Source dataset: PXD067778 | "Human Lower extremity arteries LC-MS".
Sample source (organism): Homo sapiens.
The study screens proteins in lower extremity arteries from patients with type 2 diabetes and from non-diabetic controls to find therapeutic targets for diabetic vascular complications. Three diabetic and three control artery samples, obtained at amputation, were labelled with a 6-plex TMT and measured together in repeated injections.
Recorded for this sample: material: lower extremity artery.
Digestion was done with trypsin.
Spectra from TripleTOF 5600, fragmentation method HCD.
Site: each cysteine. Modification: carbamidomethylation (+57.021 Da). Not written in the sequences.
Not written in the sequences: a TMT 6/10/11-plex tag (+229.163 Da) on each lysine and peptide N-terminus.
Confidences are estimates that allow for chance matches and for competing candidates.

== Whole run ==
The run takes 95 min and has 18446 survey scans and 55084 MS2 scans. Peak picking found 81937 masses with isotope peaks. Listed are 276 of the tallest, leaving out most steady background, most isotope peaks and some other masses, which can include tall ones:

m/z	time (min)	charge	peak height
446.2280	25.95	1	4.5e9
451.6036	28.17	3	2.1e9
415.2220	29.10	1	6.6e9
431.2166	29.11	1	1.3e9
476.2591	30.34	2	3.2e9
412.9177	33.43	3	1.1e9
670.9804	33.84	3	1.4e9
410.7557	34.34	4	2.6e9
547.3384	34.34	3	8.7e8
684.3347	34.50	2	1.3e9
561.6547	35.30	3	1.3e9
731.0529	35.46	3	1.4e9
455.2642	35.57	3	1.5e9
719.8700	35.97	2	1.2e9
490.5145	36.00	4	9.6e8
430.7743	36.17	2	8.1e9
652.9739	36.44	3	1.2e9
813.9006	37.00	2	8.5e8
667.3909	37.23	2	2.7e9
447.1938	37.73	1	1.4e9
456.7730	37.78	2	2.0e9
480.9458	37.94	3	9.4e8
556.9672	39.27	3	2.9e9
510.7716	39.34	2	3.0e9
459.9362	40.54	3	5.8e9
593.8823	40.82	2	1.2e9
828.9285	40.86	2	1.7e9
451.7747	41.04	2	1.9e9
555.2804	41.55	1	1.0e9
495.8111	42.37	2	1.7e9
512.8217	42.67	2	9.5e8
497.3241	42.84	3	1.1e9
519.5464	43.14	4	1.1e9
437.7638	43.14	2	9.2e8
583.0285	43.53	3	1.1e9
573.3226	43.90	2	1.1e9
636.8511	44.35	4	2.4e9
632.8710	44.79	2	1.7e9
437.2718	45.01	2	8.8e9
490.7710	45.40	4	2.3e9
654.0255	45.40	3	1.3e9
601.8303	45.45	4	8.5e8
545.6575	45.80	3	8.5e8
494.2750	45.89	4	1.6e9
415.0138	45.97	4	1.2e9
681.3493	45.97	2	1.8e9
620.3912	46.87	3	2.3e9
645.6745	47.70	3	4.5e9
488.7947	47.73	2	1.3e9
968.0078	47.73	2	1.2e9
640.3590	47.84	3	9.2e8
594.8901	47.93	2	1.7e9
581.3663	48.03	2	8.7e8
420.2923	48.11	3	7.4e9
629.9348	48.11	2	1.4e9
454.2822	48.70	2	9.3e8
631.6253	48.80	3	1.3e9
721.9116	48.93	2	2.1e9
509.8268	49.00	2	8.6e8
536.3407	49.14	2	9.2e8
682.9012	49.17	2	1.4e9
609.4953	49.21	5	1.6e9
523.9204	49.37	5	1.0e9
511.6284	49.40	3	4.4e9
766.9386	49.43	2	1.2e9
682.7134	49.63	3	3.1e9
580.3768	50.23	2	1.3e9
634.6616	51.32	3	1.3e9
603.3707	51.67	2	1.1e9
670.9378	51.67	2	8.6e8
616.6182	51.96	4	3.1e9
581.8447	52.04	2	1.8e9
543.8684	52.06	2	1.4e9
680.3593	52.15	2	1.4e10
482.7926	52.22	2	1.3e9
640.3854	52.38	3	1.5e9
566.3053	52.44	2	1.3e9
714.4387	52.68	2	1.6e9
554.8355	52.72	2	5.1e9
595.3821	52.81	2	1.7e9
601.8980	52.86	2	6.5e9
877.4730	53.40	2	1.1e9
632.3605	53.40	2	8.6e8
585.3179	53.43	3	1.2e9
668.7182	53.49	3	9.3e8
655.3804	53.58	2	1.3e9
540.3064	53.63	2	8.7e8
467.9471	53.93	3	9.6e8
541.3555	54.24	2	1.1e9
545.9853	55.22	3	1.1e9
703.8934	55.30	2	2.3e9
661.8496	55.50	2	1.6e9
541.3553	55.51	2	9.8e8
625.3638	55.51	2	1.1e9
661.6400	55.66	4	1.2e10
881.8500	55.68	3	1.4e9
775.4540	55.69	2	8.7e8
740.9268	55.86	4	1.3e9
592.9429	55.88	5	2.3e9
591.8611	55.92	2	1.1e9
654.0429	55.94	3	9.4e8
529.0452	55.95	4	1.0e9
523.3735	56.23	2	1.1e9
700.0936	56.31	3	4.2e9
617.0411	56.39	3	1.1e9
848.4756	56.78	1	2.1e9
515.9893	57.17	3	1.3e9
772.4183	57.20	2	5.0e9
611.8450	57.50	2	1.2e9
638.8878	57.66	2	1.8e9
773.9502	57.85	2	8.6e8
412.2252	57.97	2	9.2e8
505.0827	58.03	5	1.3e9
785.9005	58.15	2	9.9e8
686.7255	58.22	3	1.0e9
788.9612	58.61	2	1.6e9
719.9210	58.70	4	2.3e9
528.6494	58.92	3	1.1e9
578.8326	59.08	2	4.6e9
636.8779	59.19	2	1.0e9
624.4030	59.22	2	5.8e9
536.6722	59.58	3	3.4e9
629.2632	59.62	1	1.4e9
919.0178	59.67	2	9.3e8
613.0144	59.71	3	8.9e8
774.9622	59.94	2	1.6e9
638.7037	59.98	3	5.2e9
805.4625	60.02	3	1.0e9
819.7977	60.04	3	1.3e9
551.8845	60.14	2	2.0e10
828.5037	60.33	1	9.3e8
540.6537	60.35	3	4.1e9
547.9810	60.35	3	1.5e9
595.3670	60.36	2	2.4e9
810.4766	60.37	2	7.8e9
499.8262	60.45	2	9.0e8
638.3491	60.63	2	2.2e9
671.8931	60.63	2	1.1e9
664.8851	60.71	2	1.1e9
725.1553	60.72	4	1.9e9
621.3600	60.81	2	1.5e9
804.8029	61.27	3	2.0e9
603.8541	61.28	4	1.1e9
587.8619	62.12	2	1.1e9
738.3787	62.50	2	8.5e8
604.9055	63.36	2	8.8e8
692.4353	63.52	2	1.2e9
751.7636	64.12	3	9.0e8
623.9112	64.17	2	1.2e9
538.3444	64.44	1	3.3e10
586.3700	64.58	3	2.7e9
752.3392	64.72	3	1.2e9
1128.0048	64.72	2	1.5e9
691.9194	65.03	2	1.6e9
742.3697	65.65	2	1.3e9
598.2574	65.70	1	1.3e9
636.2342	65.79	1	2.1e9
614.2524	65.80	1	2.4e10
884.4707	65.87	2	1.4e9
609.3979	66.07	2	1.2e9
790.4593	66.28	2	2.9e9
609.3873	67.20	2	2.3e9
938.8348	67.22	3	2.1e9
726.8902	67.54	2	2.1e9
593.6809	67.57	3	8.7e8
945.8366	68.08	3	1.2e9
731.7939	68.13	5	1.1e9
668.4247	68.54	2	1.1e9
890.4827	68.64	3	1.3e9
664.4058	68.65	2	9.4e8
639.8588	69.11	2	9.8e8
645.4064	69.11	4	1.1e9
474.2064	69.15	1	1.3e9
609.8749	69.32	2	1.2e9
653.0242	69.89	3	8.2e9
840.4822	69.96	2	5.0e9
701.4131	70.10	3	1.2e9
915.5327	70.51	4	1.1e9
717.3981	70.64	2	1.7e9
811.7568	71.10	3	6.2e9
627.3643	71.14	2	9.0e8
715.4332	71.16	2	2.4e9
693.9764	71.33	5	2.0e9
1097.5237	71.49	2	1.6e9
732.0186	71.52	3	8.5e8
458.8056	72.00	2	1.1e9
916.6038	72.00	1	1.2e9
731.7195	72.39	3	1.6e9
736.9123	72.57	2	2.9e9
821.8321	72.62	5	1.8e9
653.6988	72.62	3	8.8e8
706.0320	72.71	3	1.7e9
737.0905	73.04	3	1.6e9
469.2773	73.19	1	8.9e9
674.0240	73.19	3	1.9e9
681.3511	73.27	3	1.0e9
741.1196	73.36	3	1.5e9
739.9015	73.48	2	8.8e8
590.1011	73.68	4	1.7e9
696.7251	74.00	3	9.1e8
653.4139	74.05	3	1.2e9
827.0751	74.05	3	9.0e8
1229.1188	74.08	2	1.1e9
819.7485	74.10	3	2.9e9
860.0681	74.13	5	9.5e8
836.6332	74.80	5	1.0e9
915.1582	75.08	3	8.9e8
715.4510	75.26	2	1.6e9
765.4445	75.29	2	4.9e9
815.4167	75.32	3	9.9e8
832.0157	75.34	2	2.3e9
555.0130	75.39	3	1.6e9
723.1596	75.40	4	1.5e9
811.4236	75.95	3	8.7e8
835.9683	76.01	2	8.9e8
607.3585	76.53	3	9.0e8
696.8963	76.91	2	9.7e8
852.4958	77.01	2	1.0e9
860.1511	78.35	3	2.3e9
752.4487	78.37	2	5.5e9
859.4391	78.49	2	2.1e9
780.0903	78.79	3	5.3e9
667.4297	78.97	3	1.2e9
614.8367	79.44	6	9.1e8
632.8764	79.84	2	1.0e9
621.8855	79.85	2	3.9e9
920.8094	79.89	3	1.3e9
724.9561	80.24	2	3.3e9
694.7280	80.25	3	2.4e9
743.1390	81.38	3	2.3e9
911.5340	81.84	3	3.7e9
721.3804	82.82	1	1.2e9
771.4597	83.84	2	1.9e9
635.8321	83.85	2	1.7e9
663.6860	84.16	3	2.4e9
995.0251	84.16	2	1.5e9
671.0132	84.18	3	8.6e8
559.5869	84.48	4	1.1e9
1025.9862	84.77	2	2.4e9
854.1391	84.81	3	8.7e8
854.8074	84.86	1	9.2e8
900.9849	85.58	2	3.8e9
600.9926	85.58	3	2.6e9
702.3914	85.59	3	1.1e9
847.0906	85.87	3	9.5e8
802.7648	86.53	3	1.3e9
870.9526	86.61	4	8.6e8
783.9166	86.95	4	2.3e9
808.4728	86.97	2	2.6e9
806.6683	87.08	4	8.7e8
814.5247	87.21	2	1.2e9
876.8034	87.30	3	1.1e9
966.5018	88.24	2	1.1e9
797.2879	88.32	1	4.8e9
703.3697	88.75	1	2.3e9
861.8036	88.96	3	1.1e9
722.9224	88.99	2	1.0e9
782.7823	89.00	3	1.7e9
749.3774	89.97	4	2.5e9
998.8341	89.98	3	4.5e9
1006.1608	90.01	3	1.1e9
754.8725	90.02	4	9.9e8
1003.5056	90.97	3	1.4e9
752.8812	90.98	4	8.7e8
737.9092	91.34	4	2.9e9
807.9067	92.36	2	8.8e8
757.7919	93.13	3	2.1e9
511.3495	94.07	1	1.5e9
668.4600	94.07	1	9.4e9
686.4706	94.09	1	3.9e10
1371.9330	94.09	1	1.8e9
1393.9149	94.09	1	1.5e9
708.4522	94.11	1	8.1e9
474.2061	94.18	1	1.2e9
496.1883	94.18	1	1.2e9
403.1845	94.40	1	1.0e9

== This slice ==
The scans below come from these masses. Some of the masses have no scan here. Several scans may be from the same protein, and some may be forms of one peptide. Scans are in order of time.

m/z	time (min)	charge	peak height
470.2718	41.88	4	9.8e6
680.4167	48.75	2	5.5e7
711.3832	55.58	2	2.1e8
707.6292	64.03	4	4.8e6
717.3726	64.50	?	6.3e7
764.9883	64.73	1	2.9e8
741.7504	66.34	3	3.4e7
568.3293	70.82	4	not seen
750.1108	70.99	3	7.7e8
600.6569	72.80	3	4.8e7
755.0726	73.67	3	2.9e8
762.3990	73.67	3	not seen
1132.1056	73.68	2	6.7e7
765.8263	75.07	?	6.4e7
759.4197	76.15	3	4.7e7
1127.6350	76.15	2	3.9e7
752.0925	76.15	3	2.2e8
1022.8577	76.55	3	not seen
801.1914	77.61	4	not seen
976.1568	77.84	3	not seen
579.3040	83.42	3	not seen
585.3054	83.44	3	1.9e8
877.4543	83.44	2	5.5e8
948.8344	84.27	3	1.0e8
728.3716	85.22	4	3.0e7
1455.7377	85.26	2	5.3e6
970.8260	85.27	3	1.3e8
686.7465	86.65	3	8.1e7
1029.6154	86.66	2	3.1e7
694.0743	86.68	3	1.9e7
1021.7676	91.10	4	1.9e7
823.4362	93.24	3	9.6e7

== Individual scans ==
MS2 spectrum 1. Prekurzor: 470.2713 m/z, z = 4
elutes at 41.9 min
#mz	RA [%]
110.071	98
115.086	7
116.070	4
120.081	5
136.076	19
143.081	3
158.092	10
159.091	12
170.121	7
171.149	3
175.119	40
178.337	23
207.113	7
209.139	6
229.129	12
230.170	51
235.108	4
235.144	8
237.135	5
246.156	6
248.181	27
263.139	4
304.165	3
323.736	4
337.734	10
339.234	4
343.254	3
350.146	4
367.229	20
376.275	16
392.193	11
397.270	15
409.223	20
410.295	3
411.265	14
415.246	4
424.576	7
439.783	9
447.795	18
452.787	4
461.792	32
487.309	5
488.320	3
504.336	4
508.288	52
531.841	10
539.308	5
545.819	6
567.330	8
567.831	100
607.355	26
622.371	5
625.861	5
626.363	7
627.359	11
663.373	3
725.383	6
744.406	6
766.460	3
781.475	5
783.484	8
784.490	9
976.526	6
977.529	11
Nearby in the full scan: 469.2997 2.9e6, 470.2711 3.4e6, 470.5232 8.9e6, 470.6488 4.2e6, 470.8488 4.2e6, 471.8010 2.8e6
Fragment annotation:
175.12 y_1 +R
246.16 y_2 +A
409.22 y_3 +Y
508.29 y_4 +V
607.36 y_5 +V
337.73 b_2^2 +KS
411.27 b_3^2 +F
461.79 b_4^2 +T
567.83 b_6^2 +PD
424.58 b_7^3 +H
158.09 y_1-NH3
229.13 y_2-NH3
392.19 y_3-NH3
452.79 b_4-H2O^2
627.36 b_7-H2O^2
207.11 int SF-CO
209.14 int HV-CO
235.11 int SF
235.14 int VY-CO
237.14 int HV
263.14 int VY
350.15 int PDH
110.07 immonium H
120.08 immonium F
136.08 immonium Y
230.17 intact tag
Proposed sequence: KSFTPDHVVYAR - confident
Source protein: Caveolae-associated protein 1 (CAVIN1, Q6NZI2)

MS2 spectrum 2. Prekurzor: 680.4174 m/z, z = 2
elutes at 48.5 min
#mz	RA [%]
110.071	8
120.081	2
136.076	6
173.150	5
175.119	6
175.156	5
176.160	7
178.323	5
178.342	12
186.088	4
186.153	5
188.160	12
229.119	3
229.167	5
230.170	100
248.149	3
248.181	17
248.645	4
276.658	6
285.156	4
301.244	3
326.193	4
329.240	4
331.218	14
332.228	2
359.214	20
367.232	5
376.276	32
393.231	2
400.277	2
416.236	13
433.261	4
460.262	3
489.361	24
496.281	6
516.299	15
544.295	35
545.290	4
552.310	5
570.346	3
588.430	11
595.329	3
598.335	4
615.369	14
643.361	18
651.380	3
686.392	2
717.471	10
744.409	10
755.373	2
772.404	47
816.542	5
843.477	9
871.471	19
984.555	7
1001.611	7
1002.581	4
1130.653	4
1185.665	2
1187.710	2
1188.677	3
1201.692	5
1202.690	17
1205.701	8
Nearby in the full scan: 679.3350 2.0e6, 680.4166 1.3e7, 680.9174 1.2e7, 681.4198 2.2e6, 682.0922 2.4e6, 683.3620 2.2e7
Fragment annotation:
376.28 y_1 +K
489.36 y_2 +L
588.43 y_3 +V
717.47 y_4 +E
816.54 y_5 +V
1001.61 y_7 +GQ
359.21 b_1 +E
416.24 b_2 +G
544.30 b_3 +Q
643.36 b_4 +V
772.40 b_5 +E
871.47 b_6 +V
984.56 b_7 +L
755.37 b_5-NH3
331.22 a_1
516.30 a_3
615.37 a_4
744.41 a_5
843.48 a_6
186.09 int GQ
229.12 int VE
285.16 int GQV
230.17 intact tag
Proposed sequence: EGQVEVLK - confident
Source protein: Caveolae-associated protein 1 (CAVIN1, Q6NZI2)

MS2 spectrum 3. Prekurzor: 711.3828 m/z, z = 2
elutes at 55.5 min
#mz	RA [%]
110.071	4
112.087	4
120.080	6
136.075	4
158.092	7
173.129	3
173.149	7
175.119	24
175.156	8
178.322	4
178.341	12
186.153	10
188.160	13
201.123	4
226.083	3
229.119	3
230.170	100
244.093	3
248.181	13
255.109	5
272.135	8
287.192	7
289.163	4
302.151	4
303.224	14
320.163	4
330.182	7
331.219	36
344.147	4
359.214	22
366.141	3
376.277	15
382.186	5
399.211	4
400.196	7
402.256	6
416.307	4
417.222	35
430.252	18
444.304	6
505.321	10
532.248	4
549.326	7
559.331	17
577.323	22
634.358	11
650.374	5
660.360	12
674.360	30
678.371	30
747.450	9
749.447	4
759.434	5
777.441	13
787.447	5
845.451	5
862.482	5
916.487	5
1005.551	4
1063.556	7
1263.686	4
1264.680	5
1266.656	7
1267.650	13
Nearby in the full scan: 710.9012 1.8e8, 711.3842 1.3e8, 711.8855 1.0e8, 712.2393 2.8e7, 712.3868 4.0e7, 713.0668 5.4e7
Fragment annotation:
175.12 y_1 +R
289.16 y_2 +N
417.22 y_3 +Q
532.25 y_4 +D
845.45 y_7 +TVI
1063.56 y_9 +AF
359.21 b_1 +E
430.25 b_2 +A
577.32 b_3 +F
678.37 b_4 +T
777.44 b_5 +V
1005.55 b_7 +ID
158.09 y_1-NH3
272.14 y_2-NH3
399.21 y_3-H2O
400.20 y_3-NH3
660.36 b_4-H2O
759.43 b_5-H2O
331.22 a_1
402.26 a_2
549.33 a_3
650.37 a_4
749.45 a_5
173.13 int TV-CO
201.12 int TV
229.12 int ID
244.09 int DQ
302.15 int AFT-H2O
320.16 int AFT
112.09 immonium R-NH3
120.08 immonium F
230.17 intact tag
Proposed sequence: EAFTVIDQNR - confident
Source protein: Myosin regulatory light chain 11 (MYL11, Q96A32)
Probably mixed in: TIDDLEEK, 2+, precursor 710.90. Ions: y_1 376.28, b_2 444.30, y_2 505.32, b_3 559.33, b_4 674.36, y_4 747.45, b_5 787.45, y_5 862.48, b_6 916.49

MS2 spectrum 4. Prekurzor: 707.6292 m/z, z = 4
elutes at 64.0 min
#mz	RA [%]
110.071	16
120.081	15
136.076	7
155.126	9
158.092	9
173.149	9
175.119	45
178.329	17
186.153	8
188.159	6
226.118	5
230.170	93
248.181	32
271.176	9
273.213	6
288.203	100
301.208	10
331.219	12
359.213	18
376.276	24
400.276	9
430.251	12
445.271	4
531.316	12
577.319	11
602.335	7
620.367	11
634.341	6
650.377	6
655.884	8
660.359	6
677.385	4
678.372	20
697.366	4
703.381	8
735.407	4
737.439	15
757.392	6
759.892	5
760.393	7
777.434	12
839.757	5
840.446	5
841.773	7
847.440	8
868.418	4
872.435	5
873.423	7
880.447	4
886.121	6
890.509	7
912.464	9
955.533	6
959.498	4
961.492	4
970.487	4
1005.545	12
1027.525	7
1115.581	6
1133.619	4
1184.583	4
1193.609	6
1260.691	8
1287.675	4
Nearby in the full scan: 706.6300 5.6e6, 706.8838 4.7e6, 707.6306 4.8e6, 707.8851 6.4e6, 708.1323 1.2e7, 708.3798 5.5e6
Relative to scan 3, the neutral mass is about 1405.74 Da heavier. Shared peaks include scan 3's b_1, b_2, b_3, b_4, b_5, b_7 and y_1.
Fragment annotation:
175.12 y_1 +R
288.20 y_2 +L
445.27 y_5^2 +KED
359.21 b_1 +E
430.25 b_2 +A
577.32 b_3 +F
678.37 b_4 +T
777.43 b_5 +V
890.51 b_6 +I
1005.55 b_7 +D
1133.62 b_8 +Q
912.46 b_14^2
847.44 b_18^3
158.09 y_1-NH3
271.18 y_2-NH3
660.36 b_4-H2O
1115.58 b_8-H2O
961.49 b_15-NH3^2
331.22 a_1
703.38 parent-NH3^4
602.34 int DKE
120.08 immonium F
230.17 intact tag
Proposed sequence: EAFTVIDQNRDGIIDKEDLR and a sodium ion in place of a proton (+21.982 Da), position not fixed by the fragments - probable
Source protein: Myosin regulatory light chain 11 (MYL11, Q96A32)

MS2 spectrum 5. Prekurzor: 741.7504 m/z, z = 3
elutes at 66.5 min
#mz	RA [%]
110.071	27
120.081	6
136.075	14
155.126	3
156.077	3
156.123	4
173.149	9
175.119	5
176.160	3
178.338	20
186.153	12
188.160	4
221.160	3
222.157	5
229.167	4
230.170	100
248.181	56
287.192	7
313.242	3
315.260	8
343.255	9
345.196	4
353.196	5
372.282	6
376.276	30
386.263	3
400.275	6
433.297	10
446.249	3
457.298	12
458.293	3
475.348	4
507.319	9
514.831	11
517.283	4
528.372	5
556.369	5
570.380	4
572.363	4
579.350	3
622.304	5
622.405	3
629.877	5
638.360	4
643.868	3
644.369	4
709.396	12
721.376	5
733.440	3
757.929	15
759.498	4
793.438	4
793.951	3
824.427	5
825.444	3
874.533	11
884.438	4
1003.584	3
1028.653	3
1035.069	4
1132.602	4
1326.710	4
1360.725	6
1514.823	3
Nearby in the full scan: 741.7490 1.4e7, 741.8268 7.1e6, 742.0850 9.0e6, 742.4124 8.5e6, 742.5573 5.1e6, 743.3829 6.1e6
Fragment annotation:
376.28 y_1 +K
507.32 y_2 +M
638.36 y_3 +M
709.40 y_4 +A
824.43 y_5 +D
343.26 b_1 +L
457.30 b_2 +N
556.37 b_3 +V
1028.65 b_5 +KN(+0.98)
514.83 b_5^2
579.35 b_6^2 +E
643.87 b_7^2 +E
757.93 b_9^2 +LD
793.44 b_10^2 +A
825.44 y_10-H2O^2
315.26 a_1
528.37 a_3
572.36 int VKN(+0.98)
230.17 intact tag
644.37 b_7^2 M+1
Proposed sequence: LNVKN(+0.98)EELDAMMK - confident
Source protein: Myosin regulatory light chain 11 (MYL11, Q96A32)

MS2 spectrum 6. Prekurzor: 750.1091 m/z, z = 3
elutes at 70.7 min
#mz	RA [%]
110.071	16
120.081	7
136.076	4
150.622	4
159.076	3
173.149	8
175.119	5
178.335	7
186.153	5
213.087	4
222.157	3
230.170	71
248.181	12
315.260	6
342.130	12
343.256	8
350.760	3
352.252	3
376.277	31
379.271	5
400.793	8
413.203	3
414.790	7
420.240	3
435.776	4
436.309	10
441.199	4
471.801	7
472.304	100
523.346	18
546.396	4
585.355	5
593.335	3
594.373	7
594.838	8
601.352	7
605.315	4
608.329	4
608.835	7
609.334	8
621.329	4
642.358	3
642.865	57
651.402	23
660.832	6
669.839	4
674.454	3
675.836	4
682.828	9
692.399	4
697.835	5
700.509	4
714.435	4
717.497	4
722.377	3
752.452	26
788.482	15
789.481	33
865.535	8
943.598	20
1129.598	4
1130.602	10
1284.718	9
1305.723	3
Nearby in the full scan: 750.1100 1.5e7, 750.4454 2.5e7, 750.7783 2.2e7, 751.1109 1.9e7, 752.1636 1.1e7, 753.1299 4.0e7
Fragment annotation:
376.28 y_1 +K
523.35 y_2 +F
651.40 y_4 +GA
752.45 y_5 +T
865.54 y_6 +I
1305.72 y_10
343.26 b_1 +L
700.51 b_2 +K
350.76 b_2^2
379.27 b_3^2 +G
414.79 b_4^2 +A
943.60 b_5 +D
472.30 b_5^2
585.36 b_7^2 +PE
1284.72 b_8 +D
642.87 b_8^2
692.40 b_9^2 +V
315.26 a_1
159.08 int TG
213.09 int DP
342.13 int DPE
441.20 int PEDV
601.35 int KGAD
120.08 immonium F
230.17 intact tag
Proposed sequence: LKGADPEDVITGAFK - confident
Source protein: Myosin regulatory light chain 11 (MYL11, Q96A32)

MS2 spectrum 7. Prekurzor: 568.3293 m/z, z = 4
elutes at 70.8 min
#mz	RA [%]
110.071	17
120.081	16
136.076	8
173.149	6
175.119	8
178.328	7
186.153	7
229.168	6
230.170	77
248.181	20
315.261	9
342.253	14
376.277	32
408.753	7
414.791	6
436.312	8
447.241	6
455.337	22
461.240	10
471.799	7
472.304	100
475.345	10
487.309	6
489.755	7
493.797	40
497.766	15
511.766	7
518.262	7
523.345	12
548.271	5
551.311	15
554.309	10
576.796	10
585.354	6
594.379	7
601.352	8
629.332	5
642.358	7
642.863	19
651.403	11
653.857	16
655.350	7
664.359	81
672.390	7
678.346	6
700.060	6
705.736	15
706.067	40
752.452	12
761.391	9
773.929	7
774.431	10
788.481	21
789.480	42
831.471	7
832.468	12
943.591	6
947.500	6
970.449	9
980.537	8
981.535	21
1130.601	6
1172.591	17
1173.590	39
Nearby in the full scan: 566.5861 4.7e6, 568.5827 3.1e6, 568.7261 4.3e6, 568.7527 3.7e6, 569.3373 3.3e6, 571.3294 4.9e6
Relative to scan 6, the neutral mass is about 21.98 Da heavier. The peaks in common include scan 6's b_4^2, b_5, b_5^2, b_7^2, y_1, y_2, y_4 and y_5. Moved by the same mass, divided by the ion's charge: scan 6's b_8^2 to 653.86.
Fragment annotation:
376.28 y_1 +K
523.35 y_2 +F
594.38 y_3 +A
651.40 y_4 +G
752.45 y_5 +T
551.31 y_8^2 +D(+21.98)VI
664.36 y_10^2 +PE
414.79 b_4^2
943.59 b_5 +D
472.30 b_5^2
585.35 b_7^2 +PE
653.86 b_8^2 +D(+21.98)
655.35 y_10-H2O^2
315.26 a_1
601.35 int KGAD
120.08 immonium F
230.17 intact tag
Proposed sequence: LKGADPEDVITGAFK, carrying a sodium ion in place of a proton (+21.982 Da) at an undetermined site - probable
Source protein: Myosin regulatory light chain 11 (MYL11, Q96A32)

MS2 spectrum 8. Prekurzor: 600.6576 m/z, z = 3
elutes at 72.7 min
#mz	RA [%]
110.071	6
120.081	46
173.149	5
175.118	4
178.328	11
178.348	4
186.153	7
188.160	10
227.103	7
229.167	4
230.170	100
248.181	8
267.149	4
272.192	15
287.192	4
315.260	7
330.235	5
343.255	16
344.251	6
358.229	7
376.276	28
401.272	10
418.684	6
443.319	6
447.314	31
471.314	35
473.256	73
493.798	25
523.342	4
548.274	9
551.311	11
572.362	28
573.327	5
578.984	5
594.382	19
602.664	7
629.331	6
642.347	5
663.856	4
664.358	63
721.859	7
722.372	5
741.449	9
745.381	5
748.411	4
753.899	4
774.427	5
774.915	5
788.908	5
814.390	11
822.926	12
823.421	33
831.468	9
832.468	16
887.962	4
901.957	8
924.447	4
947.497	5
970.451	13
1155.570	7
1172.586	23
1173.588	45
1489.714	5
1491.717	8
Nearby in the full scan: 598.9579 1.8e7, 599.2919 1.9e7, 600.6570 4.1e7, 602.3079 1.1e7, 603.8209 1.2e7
Fragment annotation: none
Proposed sequence: no peptide assigned

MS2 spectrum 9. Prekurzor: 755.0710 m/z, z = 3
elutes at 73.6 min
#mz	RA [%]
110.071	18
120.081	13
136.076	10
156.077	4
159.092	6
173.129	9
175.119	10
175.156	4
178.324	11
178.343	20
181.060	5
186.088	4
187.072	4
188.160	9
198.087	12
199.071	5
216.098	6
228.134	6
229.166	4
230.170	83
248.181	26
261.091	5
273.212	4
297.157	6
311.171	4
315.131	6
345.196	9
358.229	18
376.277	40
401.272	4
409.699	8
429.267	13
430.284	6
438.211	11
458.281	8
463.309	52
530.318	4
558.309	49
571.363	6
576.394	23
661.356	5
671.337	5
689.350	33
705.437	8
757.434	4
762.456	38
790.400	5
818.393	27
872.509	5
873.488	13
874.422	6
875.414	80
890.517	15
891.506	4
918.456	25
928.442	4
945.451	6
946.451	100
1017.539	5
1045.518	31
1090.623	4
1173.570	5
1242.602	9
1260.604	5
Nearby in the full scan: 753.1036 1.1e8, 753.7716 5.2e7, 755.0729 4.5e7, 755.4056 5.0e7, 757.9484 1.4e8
Fragment annotation:
376.28 y_1 +K
463.31 y_2 +S
576.39 y_3 +L
705.44 y_4 +E
762.46 y_5 +G
890.52 y_6 +Q
1090.62 y_8 +SI
358.23 b_1 +Q
429.27 b_2 +A
558.31 b_3 +E
689.35 b_4 +M
818.39 b_5 +E
875.41 b_6 +G
946.45 b_7 +A
1045.52 b_8 +V
1173.57 b_9 +Q
1260.60 b_10 +S
872.51 y_6-H2O
873.49 y_6-NH3
671.34 b_4-H2O
928.44 b_7-H2O
1242.60 b_10-H2O
401.27 a_2
530.32 a_3
661.36 a_4
790.40 a_5
918.46 a_7
186.09 int QG
187.07 int EG
198.09 int QS-H2O
216.10 int QS
228.13 int VQ
261.09 int EM
315.13 int QGE
230.17 intact tag
Proposed sequence: QAEMEGAVQSIQGELSK - confident
Source protein: Caveolae-associated protein 1 (CAVIN1, Q6NZI2)

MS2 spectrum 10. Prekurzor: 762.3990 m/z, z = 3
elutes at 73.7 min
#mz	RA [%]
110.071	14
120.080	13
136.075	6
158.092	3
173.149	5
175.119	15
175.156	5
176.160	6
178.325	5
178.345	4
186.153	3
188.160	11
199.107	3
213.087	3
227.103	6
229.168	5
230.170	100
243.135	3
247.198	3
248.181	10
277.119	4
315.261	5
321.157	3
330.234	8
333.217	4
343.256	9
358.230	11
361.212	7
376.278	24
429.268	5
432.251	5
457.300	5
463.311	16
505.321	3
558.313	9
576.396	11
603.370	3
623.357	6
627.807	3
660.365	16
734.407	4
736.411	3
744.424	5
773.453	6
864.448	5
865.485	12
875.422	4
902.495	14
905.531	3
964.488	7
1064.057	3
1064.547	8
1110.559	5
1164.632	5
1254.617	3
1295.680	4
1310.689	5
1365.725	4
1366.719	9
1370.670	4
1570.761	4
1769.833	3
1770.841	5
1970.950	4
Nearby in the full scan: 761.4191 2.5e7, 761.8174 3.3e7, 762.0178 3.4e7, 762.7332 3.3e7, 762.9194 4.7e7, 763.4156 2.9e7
Compared with scan 9, this peptide measures about 21.98 Da heavier. Shared peaks include that scan's b_1, b_2, b_3, b_6, y_1, y_2 and y_3.
Fragment annotation:
376.28 y_1 +K
463.31 y_2 +S
576.40 y_3 +L
734.41 y_12^2
864.45 y_14^2 +ME
964.49 y_16^2 +AE
358.23 b_1 +Q
429.27 b_2 +A
558.31 b_3 +E
875.42 b_6 +MEG
330.23 a_1
230.17 intact tag
Proposed sequence: QAEMEGAVQSIQGELSK, carrying a sodium ion in place of a proton (+21.982 Da) at an undetermined site - probable
Source protein: Caveolae-associated protein 1 (CAVIN1, Q6NZI2)

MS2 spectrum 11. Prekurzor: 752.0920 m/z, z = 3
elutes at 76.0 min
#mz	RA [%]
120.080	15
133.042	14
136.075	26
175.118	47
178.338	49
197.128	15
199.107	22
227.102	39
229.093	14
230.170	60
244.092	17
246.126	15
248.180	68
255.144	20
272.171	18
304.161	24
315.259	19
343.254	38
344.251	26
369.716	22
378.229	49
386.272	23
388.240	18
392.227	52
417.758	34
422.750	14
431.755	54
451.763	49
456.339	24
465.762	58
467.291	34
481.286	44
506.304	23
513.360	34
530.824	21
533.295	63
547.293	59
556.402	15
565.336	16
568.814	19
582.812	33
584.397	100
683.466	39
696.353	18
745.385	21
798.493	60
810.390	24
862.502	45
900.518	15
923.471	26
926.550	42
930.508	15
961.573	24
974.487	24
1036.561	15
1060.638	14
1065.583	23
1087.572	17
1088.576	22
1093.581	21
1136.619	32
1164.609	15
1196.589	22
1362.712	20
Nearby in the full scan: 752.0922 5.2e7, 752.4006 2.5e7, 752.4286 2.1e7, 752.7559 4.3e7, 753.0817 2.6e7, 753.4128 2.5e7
Fragment annotation:
175.12 y_1 +R
304.16 y_2 +E
745.39 y_6
974.49 y_8 +TQ
1087.57 y_9 +L
343.25 b_1 +I
456.34 b_2 +I
513.36 b_3 +G
584.40 b_4 +A
683.47 b_5 +V
798.49 b_6 +D
926.55 b_7 +Q
315.26 a_1
556.40 a_4
230.17 intact tag
1088.58 y_9 M+1
Proposed sequence: IIGAVDQIQLTQAQLEER - confident
Source protein: Caveolae-associated protein 1 (CAVIN1, Q6NZI2)

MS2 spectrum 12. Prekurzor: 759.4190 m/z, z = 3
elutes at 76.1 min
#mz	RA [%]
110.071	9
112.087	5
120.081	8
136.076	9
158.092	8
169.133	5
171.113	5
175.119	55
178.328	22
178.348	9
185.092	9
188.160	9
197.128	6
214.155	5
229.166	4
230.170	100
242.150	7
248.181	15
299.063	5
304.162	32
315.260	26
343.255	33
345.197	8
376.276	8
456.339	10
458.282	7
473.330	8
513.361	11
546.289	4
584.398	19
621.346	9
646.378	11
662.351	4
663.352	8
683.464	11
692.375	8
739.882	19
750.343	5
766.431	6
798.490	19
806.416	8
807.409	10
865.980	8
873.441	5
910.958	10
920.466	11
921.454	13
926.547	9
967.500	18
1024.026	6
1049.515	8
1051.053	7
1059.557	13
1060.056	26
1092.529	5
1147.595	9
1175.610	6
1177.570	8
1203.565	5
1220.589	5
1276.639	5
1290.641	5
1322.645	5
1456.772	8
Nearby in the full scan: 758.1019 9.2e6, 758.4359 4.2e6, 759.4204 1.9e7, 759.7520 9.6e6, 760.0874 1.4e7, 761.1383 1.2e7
Fragment annotation: none
Proposed sequence: not identified

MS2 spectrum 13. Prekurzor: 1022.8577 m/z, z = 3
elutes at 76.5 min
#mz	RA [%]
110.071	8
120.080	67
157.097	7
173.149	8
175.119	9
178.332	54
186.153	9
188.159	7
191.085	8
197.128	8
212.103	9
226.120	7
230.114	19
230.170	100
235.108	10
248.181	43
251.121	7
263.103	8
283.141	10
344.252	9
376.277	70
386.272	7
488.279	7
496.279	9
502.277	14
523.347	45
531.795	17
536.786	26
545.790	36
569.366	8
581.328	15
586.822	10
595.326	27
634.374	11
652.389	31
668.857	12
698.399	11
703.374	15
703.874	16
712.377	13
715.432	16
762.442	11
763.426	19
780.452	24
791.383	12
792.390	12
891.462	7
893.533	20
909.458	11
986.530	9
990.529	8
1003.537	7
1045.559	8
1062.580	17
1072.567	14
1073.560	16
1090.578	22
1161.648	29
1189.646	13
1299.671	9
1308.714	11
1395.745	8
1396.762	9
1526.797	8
Fragment annotation:
376.28 y_1 +K
523.35 y_2 +F
652.39 y_3 +E
780.45 y_4 +Q
893.53 y_5 +I
386.27 b_1 +R
715.43 b_4 +TVE
1003.54 b_8
502.28 b_8^2
1090.58 b_9 +S
545.79 b_9^2
1189.65 b_10 +V
595.33 b_10^2
668.86 b_11^2 +F
712.38 b_12^2 +S
634.37 y_3-H2O
762.44 y_4-H2O
763.43 y_4-NH3
569.37 b_3-NH3
698.40 b_4-NH3
1072.57 b_9-H2O
536.79 b_9-H2O^2
703.37 b_12-H2O^2
1062.58 a_9
1161.65 a_10
212.10 int QT-H2O
230.11 int QT
235.11 int FS
263.10 int FD
120.08 immonium F
230.17 intact tag
703.87 b_12-H2O^2 M+1
Proposed sequence: RTVEGGSSSVFSMFDQTQIQEFK - confident
Source protein: Myosin regulatory light chain 11 (MYL11, Q96A32)

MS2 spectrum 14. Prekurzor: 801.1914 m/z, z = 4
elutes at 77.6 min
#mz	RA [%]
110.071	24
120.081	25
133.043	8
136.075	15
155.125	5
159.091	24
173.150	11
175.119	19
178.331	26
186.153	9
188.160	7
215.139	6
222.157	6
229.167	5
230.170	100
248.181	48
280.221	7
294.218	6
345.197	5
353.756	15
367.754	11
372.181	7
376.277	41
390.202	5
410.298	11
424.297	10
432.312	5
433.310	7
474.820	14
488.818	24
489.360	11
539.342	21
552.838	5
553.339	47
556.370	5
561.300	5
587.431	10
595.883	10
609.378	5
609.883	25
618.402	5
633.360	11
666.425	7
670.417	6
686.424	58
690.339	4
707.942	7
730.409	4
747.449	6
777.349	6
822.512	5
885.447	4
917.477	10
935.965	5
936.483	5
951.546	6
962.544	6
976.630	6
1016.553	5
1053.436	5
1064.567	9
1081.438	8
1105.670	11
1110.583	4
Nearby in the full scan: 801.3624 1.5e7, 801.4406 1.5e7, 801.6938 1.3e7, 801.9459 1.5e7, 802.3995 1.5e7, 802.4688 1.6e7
Fragment annotation:
376.28 y_1 +K
489.36 y_2 +I
618.40 y_3 +E
747.45 y_4 +E
962.54 y_6 +SQ
633.36 y_8^2 +RF
885.45 y_12^2
935.97 y_13^2 +T
587.43 b_1 +K
294.22 b_1^2
367.75 b_2^2 +F
424.30 b_3^2 +L
976.63 b_4 +E
488.82 b_4^2
1105.67 b_5 +E
553.34 b_5^2
609.88 b_6^2 +L
666.43 b_7^2 +L
707.94 b_8-H2O^2
372.18 int LEE
390.20 int FLE
120.08 immonium F
133.04 immonium C(cam)
230.17 intact tag
Proposed sequence: KFLEELLTTQCDRFSQEEIK - confident
Source protein: Myosin regulatory light chain 11 (MYL11, Q96A32)

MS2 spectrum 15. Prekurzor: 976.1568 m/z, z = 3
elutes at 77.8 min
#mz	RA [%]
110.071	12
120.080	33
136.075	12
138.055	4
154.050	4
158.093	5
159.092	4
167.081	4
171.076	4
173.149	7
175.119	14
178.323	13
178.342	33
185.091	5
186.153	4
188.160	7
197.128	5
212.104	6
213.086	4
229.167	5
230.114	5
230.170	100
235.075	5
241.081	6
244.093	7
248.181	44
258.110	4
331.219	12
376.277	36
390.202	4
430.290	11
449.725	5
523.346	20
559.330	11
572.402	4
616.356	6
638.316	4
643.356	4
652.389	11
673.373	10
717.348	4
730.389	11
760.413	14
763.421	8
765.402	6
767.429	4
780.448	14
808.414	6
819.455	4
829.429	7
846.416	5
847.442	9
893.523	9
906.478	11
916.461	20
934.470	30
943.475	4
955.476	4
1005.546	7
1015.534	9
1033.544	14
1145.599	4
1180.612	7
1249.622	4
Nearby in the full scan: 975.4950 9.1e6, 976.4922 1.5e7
Against scan 13, the neutral mass is about 140.10 Da lighter. Recurring here: scan 13's y_1, y_2, y_3, y_4 and y_5.
Fragment annotation:
376.28 y_1 +K
523.35 y_2 +F
652.39 y_3 +E
780.45 y_4 +Q
893.52 y_5 +I
331.22 b_1 +T
430.29 b_2 +V
559.33 b_3 +E
616.36 b_4 +G
673.37 b_5 +G
760.41 b_6 +S
847.44 b_7 +S
934.47 b_8 +S
1033.54 b_9 +V
1180.61 b_10 +F
763.42 y_4-NH3
829.43 b_7-H2O
916.46 b_8-H2O
1015.53 b_9-H2O
1249.62 b_11-H2O
906.48 a_8
1005.55 a_9
212.10 int QT-H2O
230.11 int QT
235.08 int SM(+15.99)
244.09 int DQ
258.11 int QE
120.08 immonium F
230.17 intact tag
Proposed sequence: TVEGGSSSVFSM(+15.99)FDQTQIQEFK - confident
Source protein: Myosin regulatory light chain 11 (MYL11, Q96A32)

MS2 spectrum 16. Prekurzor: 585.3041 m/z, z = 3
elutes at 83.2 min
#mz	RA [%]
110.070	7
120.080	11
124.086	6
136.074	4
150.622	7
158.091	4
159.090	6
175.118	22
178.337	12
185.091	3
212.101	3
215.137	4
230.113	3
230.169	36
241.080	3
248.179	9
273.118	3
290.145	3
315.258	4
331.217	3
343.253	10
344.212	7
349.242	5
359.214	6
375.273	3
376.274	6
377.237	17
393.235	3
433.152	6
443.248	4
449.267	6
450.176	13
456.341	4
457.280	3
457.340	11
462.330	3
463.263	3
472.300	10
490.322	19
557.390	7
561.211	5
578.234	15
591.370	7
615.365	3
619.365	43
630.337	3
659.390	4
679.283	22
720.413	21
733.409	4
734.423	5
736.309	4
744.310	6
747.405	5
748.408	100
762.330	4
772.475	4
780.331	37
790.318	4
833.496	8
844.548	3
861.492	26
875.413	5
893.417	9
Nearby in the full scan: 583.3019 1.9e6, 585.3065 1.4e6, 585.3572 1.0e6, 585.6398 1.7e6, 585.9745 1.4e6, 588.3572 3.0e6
Fragment annotation:
175.12 y_1 +R
290.15 y_2 +D
450.18 y_3 +C
578.23 y_4 +Q
679.28 y_5 +T
780.33 y_6 +T
893.42 y_7 +L
377.24 b_1 +F
490.32 b_2 +L
619.37 b_3 +E
748.41 b_4 +E
861.49 b_5 +L
158.09 y_1-NH3
273.12 y_2-NH3
433.15 y_3-NH3
561.21 y_4-NH3
349.24 a_1
462.33 a_2
591.37 a_3
720.41 a_4
833.50 a_5
212.10 int TQ-H2O
215.14 int LT
230.11 int TQ
120.08 immonium F
230.17 intact tag
Proposed sequence: FLEELLTTQCDR - confident
Source protein: Myosin regulatory light chain 11 (MYL11, Q96A32)

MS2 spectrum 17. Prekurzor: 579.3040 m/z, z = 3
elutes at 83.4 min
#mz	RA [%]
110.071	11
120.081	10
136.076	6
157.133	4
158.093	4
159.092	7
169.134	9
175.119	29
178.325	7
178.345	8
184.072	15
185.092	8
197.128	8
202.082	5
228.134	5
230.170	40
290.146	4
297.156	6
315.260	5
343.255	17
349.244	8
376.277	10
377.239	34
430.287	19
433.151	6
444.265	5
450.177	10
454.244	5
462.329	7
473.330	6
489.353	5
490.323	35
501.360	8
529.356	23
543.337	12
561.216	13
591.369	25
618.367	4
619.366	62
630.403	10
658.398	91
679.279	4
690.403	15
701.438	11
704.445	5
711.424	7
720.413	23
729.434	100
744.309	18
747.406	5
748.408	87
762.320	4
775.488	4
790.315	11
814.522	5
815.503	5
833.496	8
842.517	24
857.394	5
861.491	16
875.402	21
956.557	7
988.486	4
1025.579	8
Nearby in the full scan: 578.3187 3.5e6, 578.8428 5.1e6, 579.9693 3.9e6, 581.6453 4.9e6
Relative to scan 16, this peptide measures about 18.00 Da lighter. Shared peaks include that scan's b_2, b_3, b_4, b_5, y_1, y_2, y_3 and y_5. Shifted by that mass: scan 16's y_6 to 762.32, y_7 to 875.40.
Fragment annotation:
175.12 y_1 +R
290.15 y_2 +D
450.18 y_3 +C
679.28 y_5 +TQ
762.32 y_6 +T(-18.01)
875.40 y_7 +L
988.49 y_8 +L
377.24 b_1 +F
490.32 b_2 +L
619.37 b_3 +E
748.41 b_4 +E
861.49 b_5 +L
158.09 y_1-NH3
433.15 y_3-NH3
744.31 y_6-H2O
857.39 y_7-H2O
956.56 b_6-H2O
349.24 a_1
462.33 a_2
591.37 a_3
720.41 a_4
833.50 a_5
169.13 int LT(-18.01)-CO
185.09 int T(-18.01)T
197.13 int LT(-18.01)
120.08 immonium F
230.17 intact tag
Proposed sequence: FLEELLT(-18.01)TQCDR - possible / FLEELLTT(-18.01)QCDR - unlikely
Same sequence; the site is what is uncertain.
Source protein: Myosin regulatory light chain 11 (MYL11, Q96A32)

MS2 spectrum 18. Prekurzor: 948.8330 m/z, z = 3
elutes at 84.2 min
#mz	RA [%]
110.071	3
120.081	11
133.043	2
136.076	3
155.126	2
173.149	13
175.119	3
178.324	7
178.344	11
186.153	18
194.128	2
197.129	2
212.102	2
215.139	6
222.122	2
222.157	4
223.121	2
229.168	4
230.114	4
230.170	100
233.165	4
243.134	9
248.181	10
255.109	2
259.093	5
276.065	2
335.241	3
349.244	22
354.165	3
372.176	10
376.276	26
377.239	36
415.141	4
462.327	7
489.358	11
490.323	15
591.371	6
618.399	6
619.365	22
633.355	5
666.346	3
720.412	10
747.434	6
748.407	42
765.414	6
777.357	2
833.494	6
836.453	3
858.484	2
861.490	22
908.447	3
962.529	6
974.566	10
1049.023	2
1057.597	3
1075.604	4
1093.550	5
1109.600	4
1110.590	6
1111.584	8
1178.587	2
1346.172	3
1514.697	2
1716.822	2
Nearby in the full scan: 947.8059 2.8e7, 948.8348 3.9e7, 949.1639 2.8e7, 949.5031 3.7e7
Compared with scan 14, this peptide measures about 357.26 Da lighter. Recurring here: scan 14's y_1, y_2, y_3, y_4, y_6 and y_8^2. Moved by the same mass: that scan's b_4 to 619.37 (b_3 here), b_5 to 748.41 (b_4 here).
Fragment annotation:
376.28 y_1 +K
489.36 y_2 +I
618.40 y_3 +E
747.43 y_4 +E
962.53 y_6 +SQ
1109.60 y_7 +F
633.36 y_8^2 +R
377.24 b_1 +F
490.32 b_2 +L
619.37 b_3 +E
748.41 b_4 +E
861.49 b_5 +L
974.57 b_6 +L
858.48 y_5-NH3
349.24 a_1
462.33 a_2
591.37 a_3
720.41 a_4
833.49 a_5
197.13 int LT-H2O
212.10 int TQ-H2O
215.14 int LT
230.11 int TQ
243.13 int LE
259.09 int EE
276.07 int CD
354.17 int LEE-H2O
372.18 int LEE
120.08 immonium F
133.04 immonium C(cam)
230.17 intact tag
Proposed sequence: FLEELLTTQCDRFSQEEIK - confident
Source protein: Myosin regulatory light chain 11 (MYL11, Q96A32)

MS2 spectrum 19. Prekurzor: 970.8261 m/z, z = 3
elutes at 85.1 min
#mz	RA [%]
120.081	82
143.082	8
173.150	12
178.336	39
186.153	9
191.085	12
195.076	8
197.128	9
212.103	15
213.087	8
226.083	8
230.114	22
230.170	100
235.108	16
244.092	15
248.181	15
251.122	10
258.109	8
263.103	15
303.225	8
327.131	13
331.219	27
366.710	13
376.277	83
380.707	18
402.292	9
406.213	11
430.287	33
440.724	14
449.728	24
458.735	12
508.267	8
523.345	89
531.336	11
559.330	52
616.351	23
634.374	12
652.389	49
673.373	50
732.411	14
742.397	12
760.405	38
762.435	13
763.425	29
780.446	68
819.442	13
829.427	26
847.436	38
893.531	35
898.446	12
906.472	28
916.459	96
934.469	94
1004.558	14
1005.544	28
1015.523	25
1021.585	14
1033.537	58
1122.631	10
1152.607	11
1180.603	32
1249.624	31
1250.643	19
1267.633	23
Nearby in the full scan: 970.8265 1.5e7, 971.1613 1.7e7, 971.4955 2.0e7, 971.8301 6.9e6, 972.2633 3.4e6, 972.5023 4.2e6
Against scan 15, the neutral mass is about 15.99 Da lighter. Recurring here: scan 15's b_8, b_9, b_10, y_1, y_2, y_3, y_4 and y_5.
Fragment annotation:
376.28 y_1 +K
523.35 y_2 +F
652.39 y_3 +E
780.45 y_4 +Q
893.53 y_5 +I
1021.59 y_6 +Q
1122.63 y_7 +T
331.22 b_1 +T
430.29 b_2 +V
559.33 b_3 +E
616.35 b_4 +G
673.37 b_5 +G
760.41 b_6 +S
847.44 b_7 +S
934.47 b_8 +S
1033.54 b_9 +V
1180.60 b_10 +F
1267.63 b_11 +S
634.37 y_3-H2O
762.44 y_4-H2O
763.43 y_4-NH3
1004.56 y_6-NH3
742.40 b_6-H2O
829.43 b_7-H2O
916.46 b_8-H2O
1015.52 b_9-H2O
1249.62 b_11-H2O
303.23 a_1
402.29 a_2
531.34 a_3
732.41 a_6
819.44 a_7
906.47 a_8
1005.54 a_9
1152.61 a_10
212.10 int QT-H2O
230.11 int QT
235.11 int FS
244.09 int DQ
258.11 int QE
263.10 int FD
120.08 immonium F
230.17 intact tag
Proposed sequence: TVEGGSSSVFSMFDQTQIQEFK - confident
Source protein: Myosin regulatory light chain 11 (MYL11, Q96A32)

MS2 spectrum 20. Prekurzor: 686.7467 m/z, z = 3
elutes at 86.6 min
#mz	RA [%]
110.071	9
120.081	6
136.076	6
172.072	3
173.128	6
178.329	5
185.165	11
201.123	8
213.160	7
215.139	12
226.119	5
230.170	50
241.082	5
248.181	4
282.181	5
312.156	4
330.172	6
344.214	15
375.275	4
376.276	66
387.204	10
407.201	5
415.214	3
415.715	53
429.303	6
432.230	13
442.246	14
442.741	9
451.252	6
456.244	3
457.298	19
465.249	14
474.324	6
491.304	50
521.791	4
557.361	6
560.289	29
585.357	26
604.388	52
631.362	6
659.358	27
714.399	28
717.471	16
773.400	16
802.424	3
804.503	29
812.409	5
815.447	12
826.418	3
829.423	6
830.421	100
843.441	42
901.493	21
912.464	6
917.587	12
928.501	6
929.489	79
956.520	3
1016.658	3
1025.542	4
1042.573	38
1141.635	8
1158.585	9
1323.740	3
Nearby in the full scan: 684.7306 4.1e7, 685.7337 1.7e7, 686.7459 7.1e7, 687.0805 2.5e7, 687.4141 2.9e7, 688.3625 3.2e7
Fragment annotation:
376.28 y_1 +K
491.30 y_2 +D
604.39 y_3 +L
717.47 y_4 +L
804.50 y_5 +S
917.59 y_6 +L
1016.66 y_7 +V
432.23 b_2 +SD
560.29 b_3 +Q
659.36 b_4 +V
773.40 b_5 +N
830.42 b_6 +G
929.49 b_7 +V
1042.57 b_8 +L
1141.64 b_9 +V
812.41 b_6-H2O
912.46 b_7-NH3
1025.54 b_8-NH3
1323.74 b_11-H2O
631.36 a_4
802.42 a_6
901.49 a_7
172.07 int NG
173.13 int LS-CO
185.17 int VL-CO
201.12 int LS
213.16 int VL
230.17 intact tag
Proposed sequence: SDQVNGVLVLSLLDK - confident
Source protein: Caveolae-associated protein 1 (CAVIN1, Q6NZI2)

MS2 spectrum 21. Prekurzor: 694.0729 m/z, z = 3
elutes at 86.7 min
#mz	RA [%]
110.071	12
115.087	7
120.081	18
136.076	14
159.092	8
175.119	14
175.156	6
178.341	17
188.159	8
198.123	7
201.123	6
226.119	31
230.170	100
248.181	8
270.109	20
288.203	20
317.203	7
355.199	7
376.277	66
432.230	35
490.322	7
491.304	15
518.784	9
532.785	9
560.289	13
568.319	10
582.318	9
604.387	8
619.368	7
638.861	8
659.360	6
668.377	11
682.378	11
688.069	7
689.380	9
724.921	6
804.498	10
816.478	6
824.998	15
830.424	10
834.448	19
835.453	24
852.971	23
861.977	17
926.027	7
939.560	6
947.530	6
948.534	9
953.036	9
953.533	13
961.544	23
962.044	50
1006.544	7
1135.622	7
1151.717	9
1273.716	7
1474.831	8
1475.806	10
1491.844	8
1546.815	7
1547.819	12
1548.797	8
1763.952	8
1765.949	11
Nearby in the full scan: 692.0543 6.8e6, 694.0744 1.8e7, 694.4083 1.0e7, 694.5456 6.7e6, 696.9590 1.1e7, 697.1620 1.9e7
Fragment annotation: none
Proposed sequence: not identified

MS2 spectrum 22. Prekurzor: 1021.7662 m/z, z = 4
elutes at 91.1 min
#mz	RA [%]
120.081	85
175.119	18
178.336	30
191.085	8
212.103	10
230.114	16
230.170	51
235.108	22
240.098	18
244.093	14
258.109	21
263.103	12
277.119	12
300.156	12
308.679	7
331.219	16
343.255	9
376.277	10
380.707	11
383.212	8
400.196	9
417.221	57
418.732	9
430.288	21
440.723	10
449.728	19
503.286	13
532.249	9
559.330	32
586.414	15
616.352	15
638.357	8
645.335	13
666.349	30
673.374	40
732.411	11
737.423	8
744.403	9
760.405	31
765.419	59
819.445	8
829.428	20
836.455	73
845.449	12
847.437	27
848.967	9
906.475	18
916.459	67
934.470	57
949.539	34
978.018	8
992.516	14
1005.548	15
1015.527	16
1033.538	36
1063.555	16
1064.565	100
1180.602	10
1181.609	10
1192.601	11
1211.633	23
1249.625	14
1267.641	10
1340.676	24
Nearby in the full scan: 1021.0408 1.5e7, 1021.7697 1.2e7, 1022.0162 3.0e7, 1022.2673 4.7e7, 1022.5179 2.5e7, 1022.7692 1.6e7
Compared with scan 19, the neutral mass is about 1173.58 Da heavier. Shared peaks include that scan's b_4, b_5, b_6, b_7, b_8, b_9, b_10 and b_11.
Fragment annotation:
175.12 y_1 +R
417.22 y_3 +QN
532.25 y_4 +D
645.34 y_5 +I
744.40 y_6 +V
845.45 y_7 +T
992.52 y_8 +F
1063.56 y_9 +A
1192.60 y_10 +E
848.97 y_12^2 +FK
331.22 b_1 +T
430.29 b_2 +V
559.33 b_3 +E
616.35 b_4 +G
673.37 b_5 +G
760.41 b_6 +S
847.44 b_7 +S
934.47 b_8 +S
1033.54 b_9 +V
1180.60 b_10 +F
1267.64 b_11 +S
400.20 y_3-NH3
829.43 b_7-H2O
916.46 b_8-H2O
1015.53 b_9-H2O
1249.63 b_11-H2O
732.41 a_6
819.45 a_7
906.48 a_8
1005.55 a_9
212.10 int QT-H2O
230.11 int QT
235.11 int FS
240.10 int QE-H2O
244.09 int DQ
258.11 int QE
263.10 int FD
277.12 int EF
120.08 immonium F
230.17 intact tag
1181.61 b_10 M+1
Proposed sequence: TVEGGSSSVFSMFDQTQIQEFKEAFTVIDQNR - confident
Source protein: Myosin regulatory light chain 11 (MYL11, Q96A32)

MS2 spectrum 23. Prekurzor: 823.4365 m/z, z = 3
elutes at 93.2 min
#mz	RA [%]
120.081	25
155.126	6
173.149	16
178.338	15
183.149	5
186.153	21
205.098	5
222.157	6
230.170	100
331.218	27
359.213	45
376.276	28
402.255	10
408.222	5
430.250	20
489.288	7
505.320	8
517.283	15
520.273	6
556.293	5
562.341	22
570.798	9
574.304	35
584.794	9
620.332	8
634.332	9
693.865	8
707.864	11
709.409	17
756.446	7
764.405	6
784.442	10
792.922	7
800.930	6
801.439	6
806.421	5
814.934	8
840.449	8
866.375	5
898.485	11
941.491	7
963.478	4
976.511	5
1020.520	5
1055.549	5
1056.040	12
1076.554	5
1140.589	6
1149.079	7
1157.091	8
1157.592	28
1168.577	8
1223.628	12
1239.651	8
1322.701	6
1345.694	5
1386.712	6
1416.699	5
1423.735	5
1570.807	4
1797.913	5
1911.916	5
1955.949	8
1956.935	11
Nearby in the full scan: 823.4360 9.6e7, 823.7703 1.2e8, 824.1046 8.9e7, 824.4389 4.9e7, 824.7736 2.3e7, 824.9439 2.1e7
Fragment annotation: none
Proposed sequence: unknown

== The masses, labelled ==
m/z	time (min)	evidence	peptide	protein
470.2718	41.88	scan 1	KSFTPDHVVYAR	CAVIN1
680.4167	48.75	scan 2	EGQVEVLK	CAVIN1
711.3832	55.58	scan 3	EAFTVIDQNR	MYL11
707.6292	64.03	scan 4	EAFTVIDQNRDGIIDKEDLR, carrying a sodium ion in place of a proton (+21.982 Da) at an undetermined site	MYL11
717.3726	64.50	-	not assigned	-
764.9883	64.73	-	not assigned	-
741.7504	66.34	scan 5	LNVKN(+0.98)EELDAMMK	MYL11
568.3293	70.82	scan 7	LKGADPEDVITGAFK with a sodium ion in place of a proton (+21.982 Da) (unlocalised)	MYL11
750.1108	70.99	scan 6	LKGADPEDVITGAFK	MYL11
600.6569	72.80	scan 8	not assigned	-
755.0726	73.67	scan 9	QAEMEGAVQSIQGELSK	CAVIN1
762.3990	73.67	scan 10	QAEMEGAVQSIQGELSK + a sodium ion in place of a proton (+21.982 Da) (site open)	CAVIN1
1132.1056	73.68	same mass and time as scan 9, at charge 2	QAEMEGAVQSIQGELSK	CAVIN1
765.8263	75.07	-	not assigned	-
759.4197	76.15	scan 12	not assigned	-
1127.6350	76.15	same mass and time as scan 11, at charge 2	IIGAVDQIQLTQAQLEER	CAVIN1
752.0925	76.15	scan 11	IIGAVDQIQLTQAQLEER	CAVIN1
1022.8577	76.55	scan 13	RTVEGGSSSVFSMFDQTQIQEFK	MYL11
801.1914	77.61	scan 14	KFLEELLTTQCDRFSQEEIK	MYL11
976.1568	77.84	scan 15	TVEGGSSSVFSM(+15.99)FDQTQIQEFK	MYL11
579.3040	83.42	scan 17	FLEELLT(-18.01)TQCDR (site uncertain)	MYL11
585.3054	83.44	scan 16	FLEELLTTQCDR	MYL11
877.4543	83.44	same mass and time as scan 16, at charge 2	FLEELLTTQCDR	MYL11
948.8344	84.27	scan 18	FLEELLTTQCDRFSQEEIK	MYL11
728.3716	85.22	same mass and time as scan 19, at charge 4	TVEGGSSSVFSMFDQTQIQEFK	MYL11
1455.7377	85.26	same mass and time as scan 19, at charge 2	TVEGGSSSVFSMFDQTQIQEFK	MYL11
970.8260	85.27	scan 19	TVEGGSSSVFSMFDQTQIQEFK	MYL11
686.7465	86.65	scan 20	SDQVNGVLVLSLLDK	CAVIN1
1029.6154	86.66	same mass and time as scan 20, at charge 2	SDQVNGVLVLSLLDK	CAVIN1
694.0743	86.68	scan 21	not assigned	-
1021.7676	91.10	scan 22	TVEGGSSSVFSMFDQTQIQEFKEAFTVIDQNR	MYL11
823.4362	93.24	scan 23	not assigned	-

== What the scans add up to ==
- Scans 1, 2, 9, 10, 11 and 20: 5 peptides of Caveolae-associated protein 1 (CAVIN1, Q6NZI2). These scans cover residues 46-95, 299-310 and 330-337 of its 390 residues.
- Scans 3, 4, 5, 6, 7, 13, 14, 15, 16, 17, 18, 19 and 22: 10 peptides of Myosin regulatory light chain 11 (MYL11, Q96A32). These scans cover residues 9-51, 60-72, 91-105 and 118-137 of its 169 residues.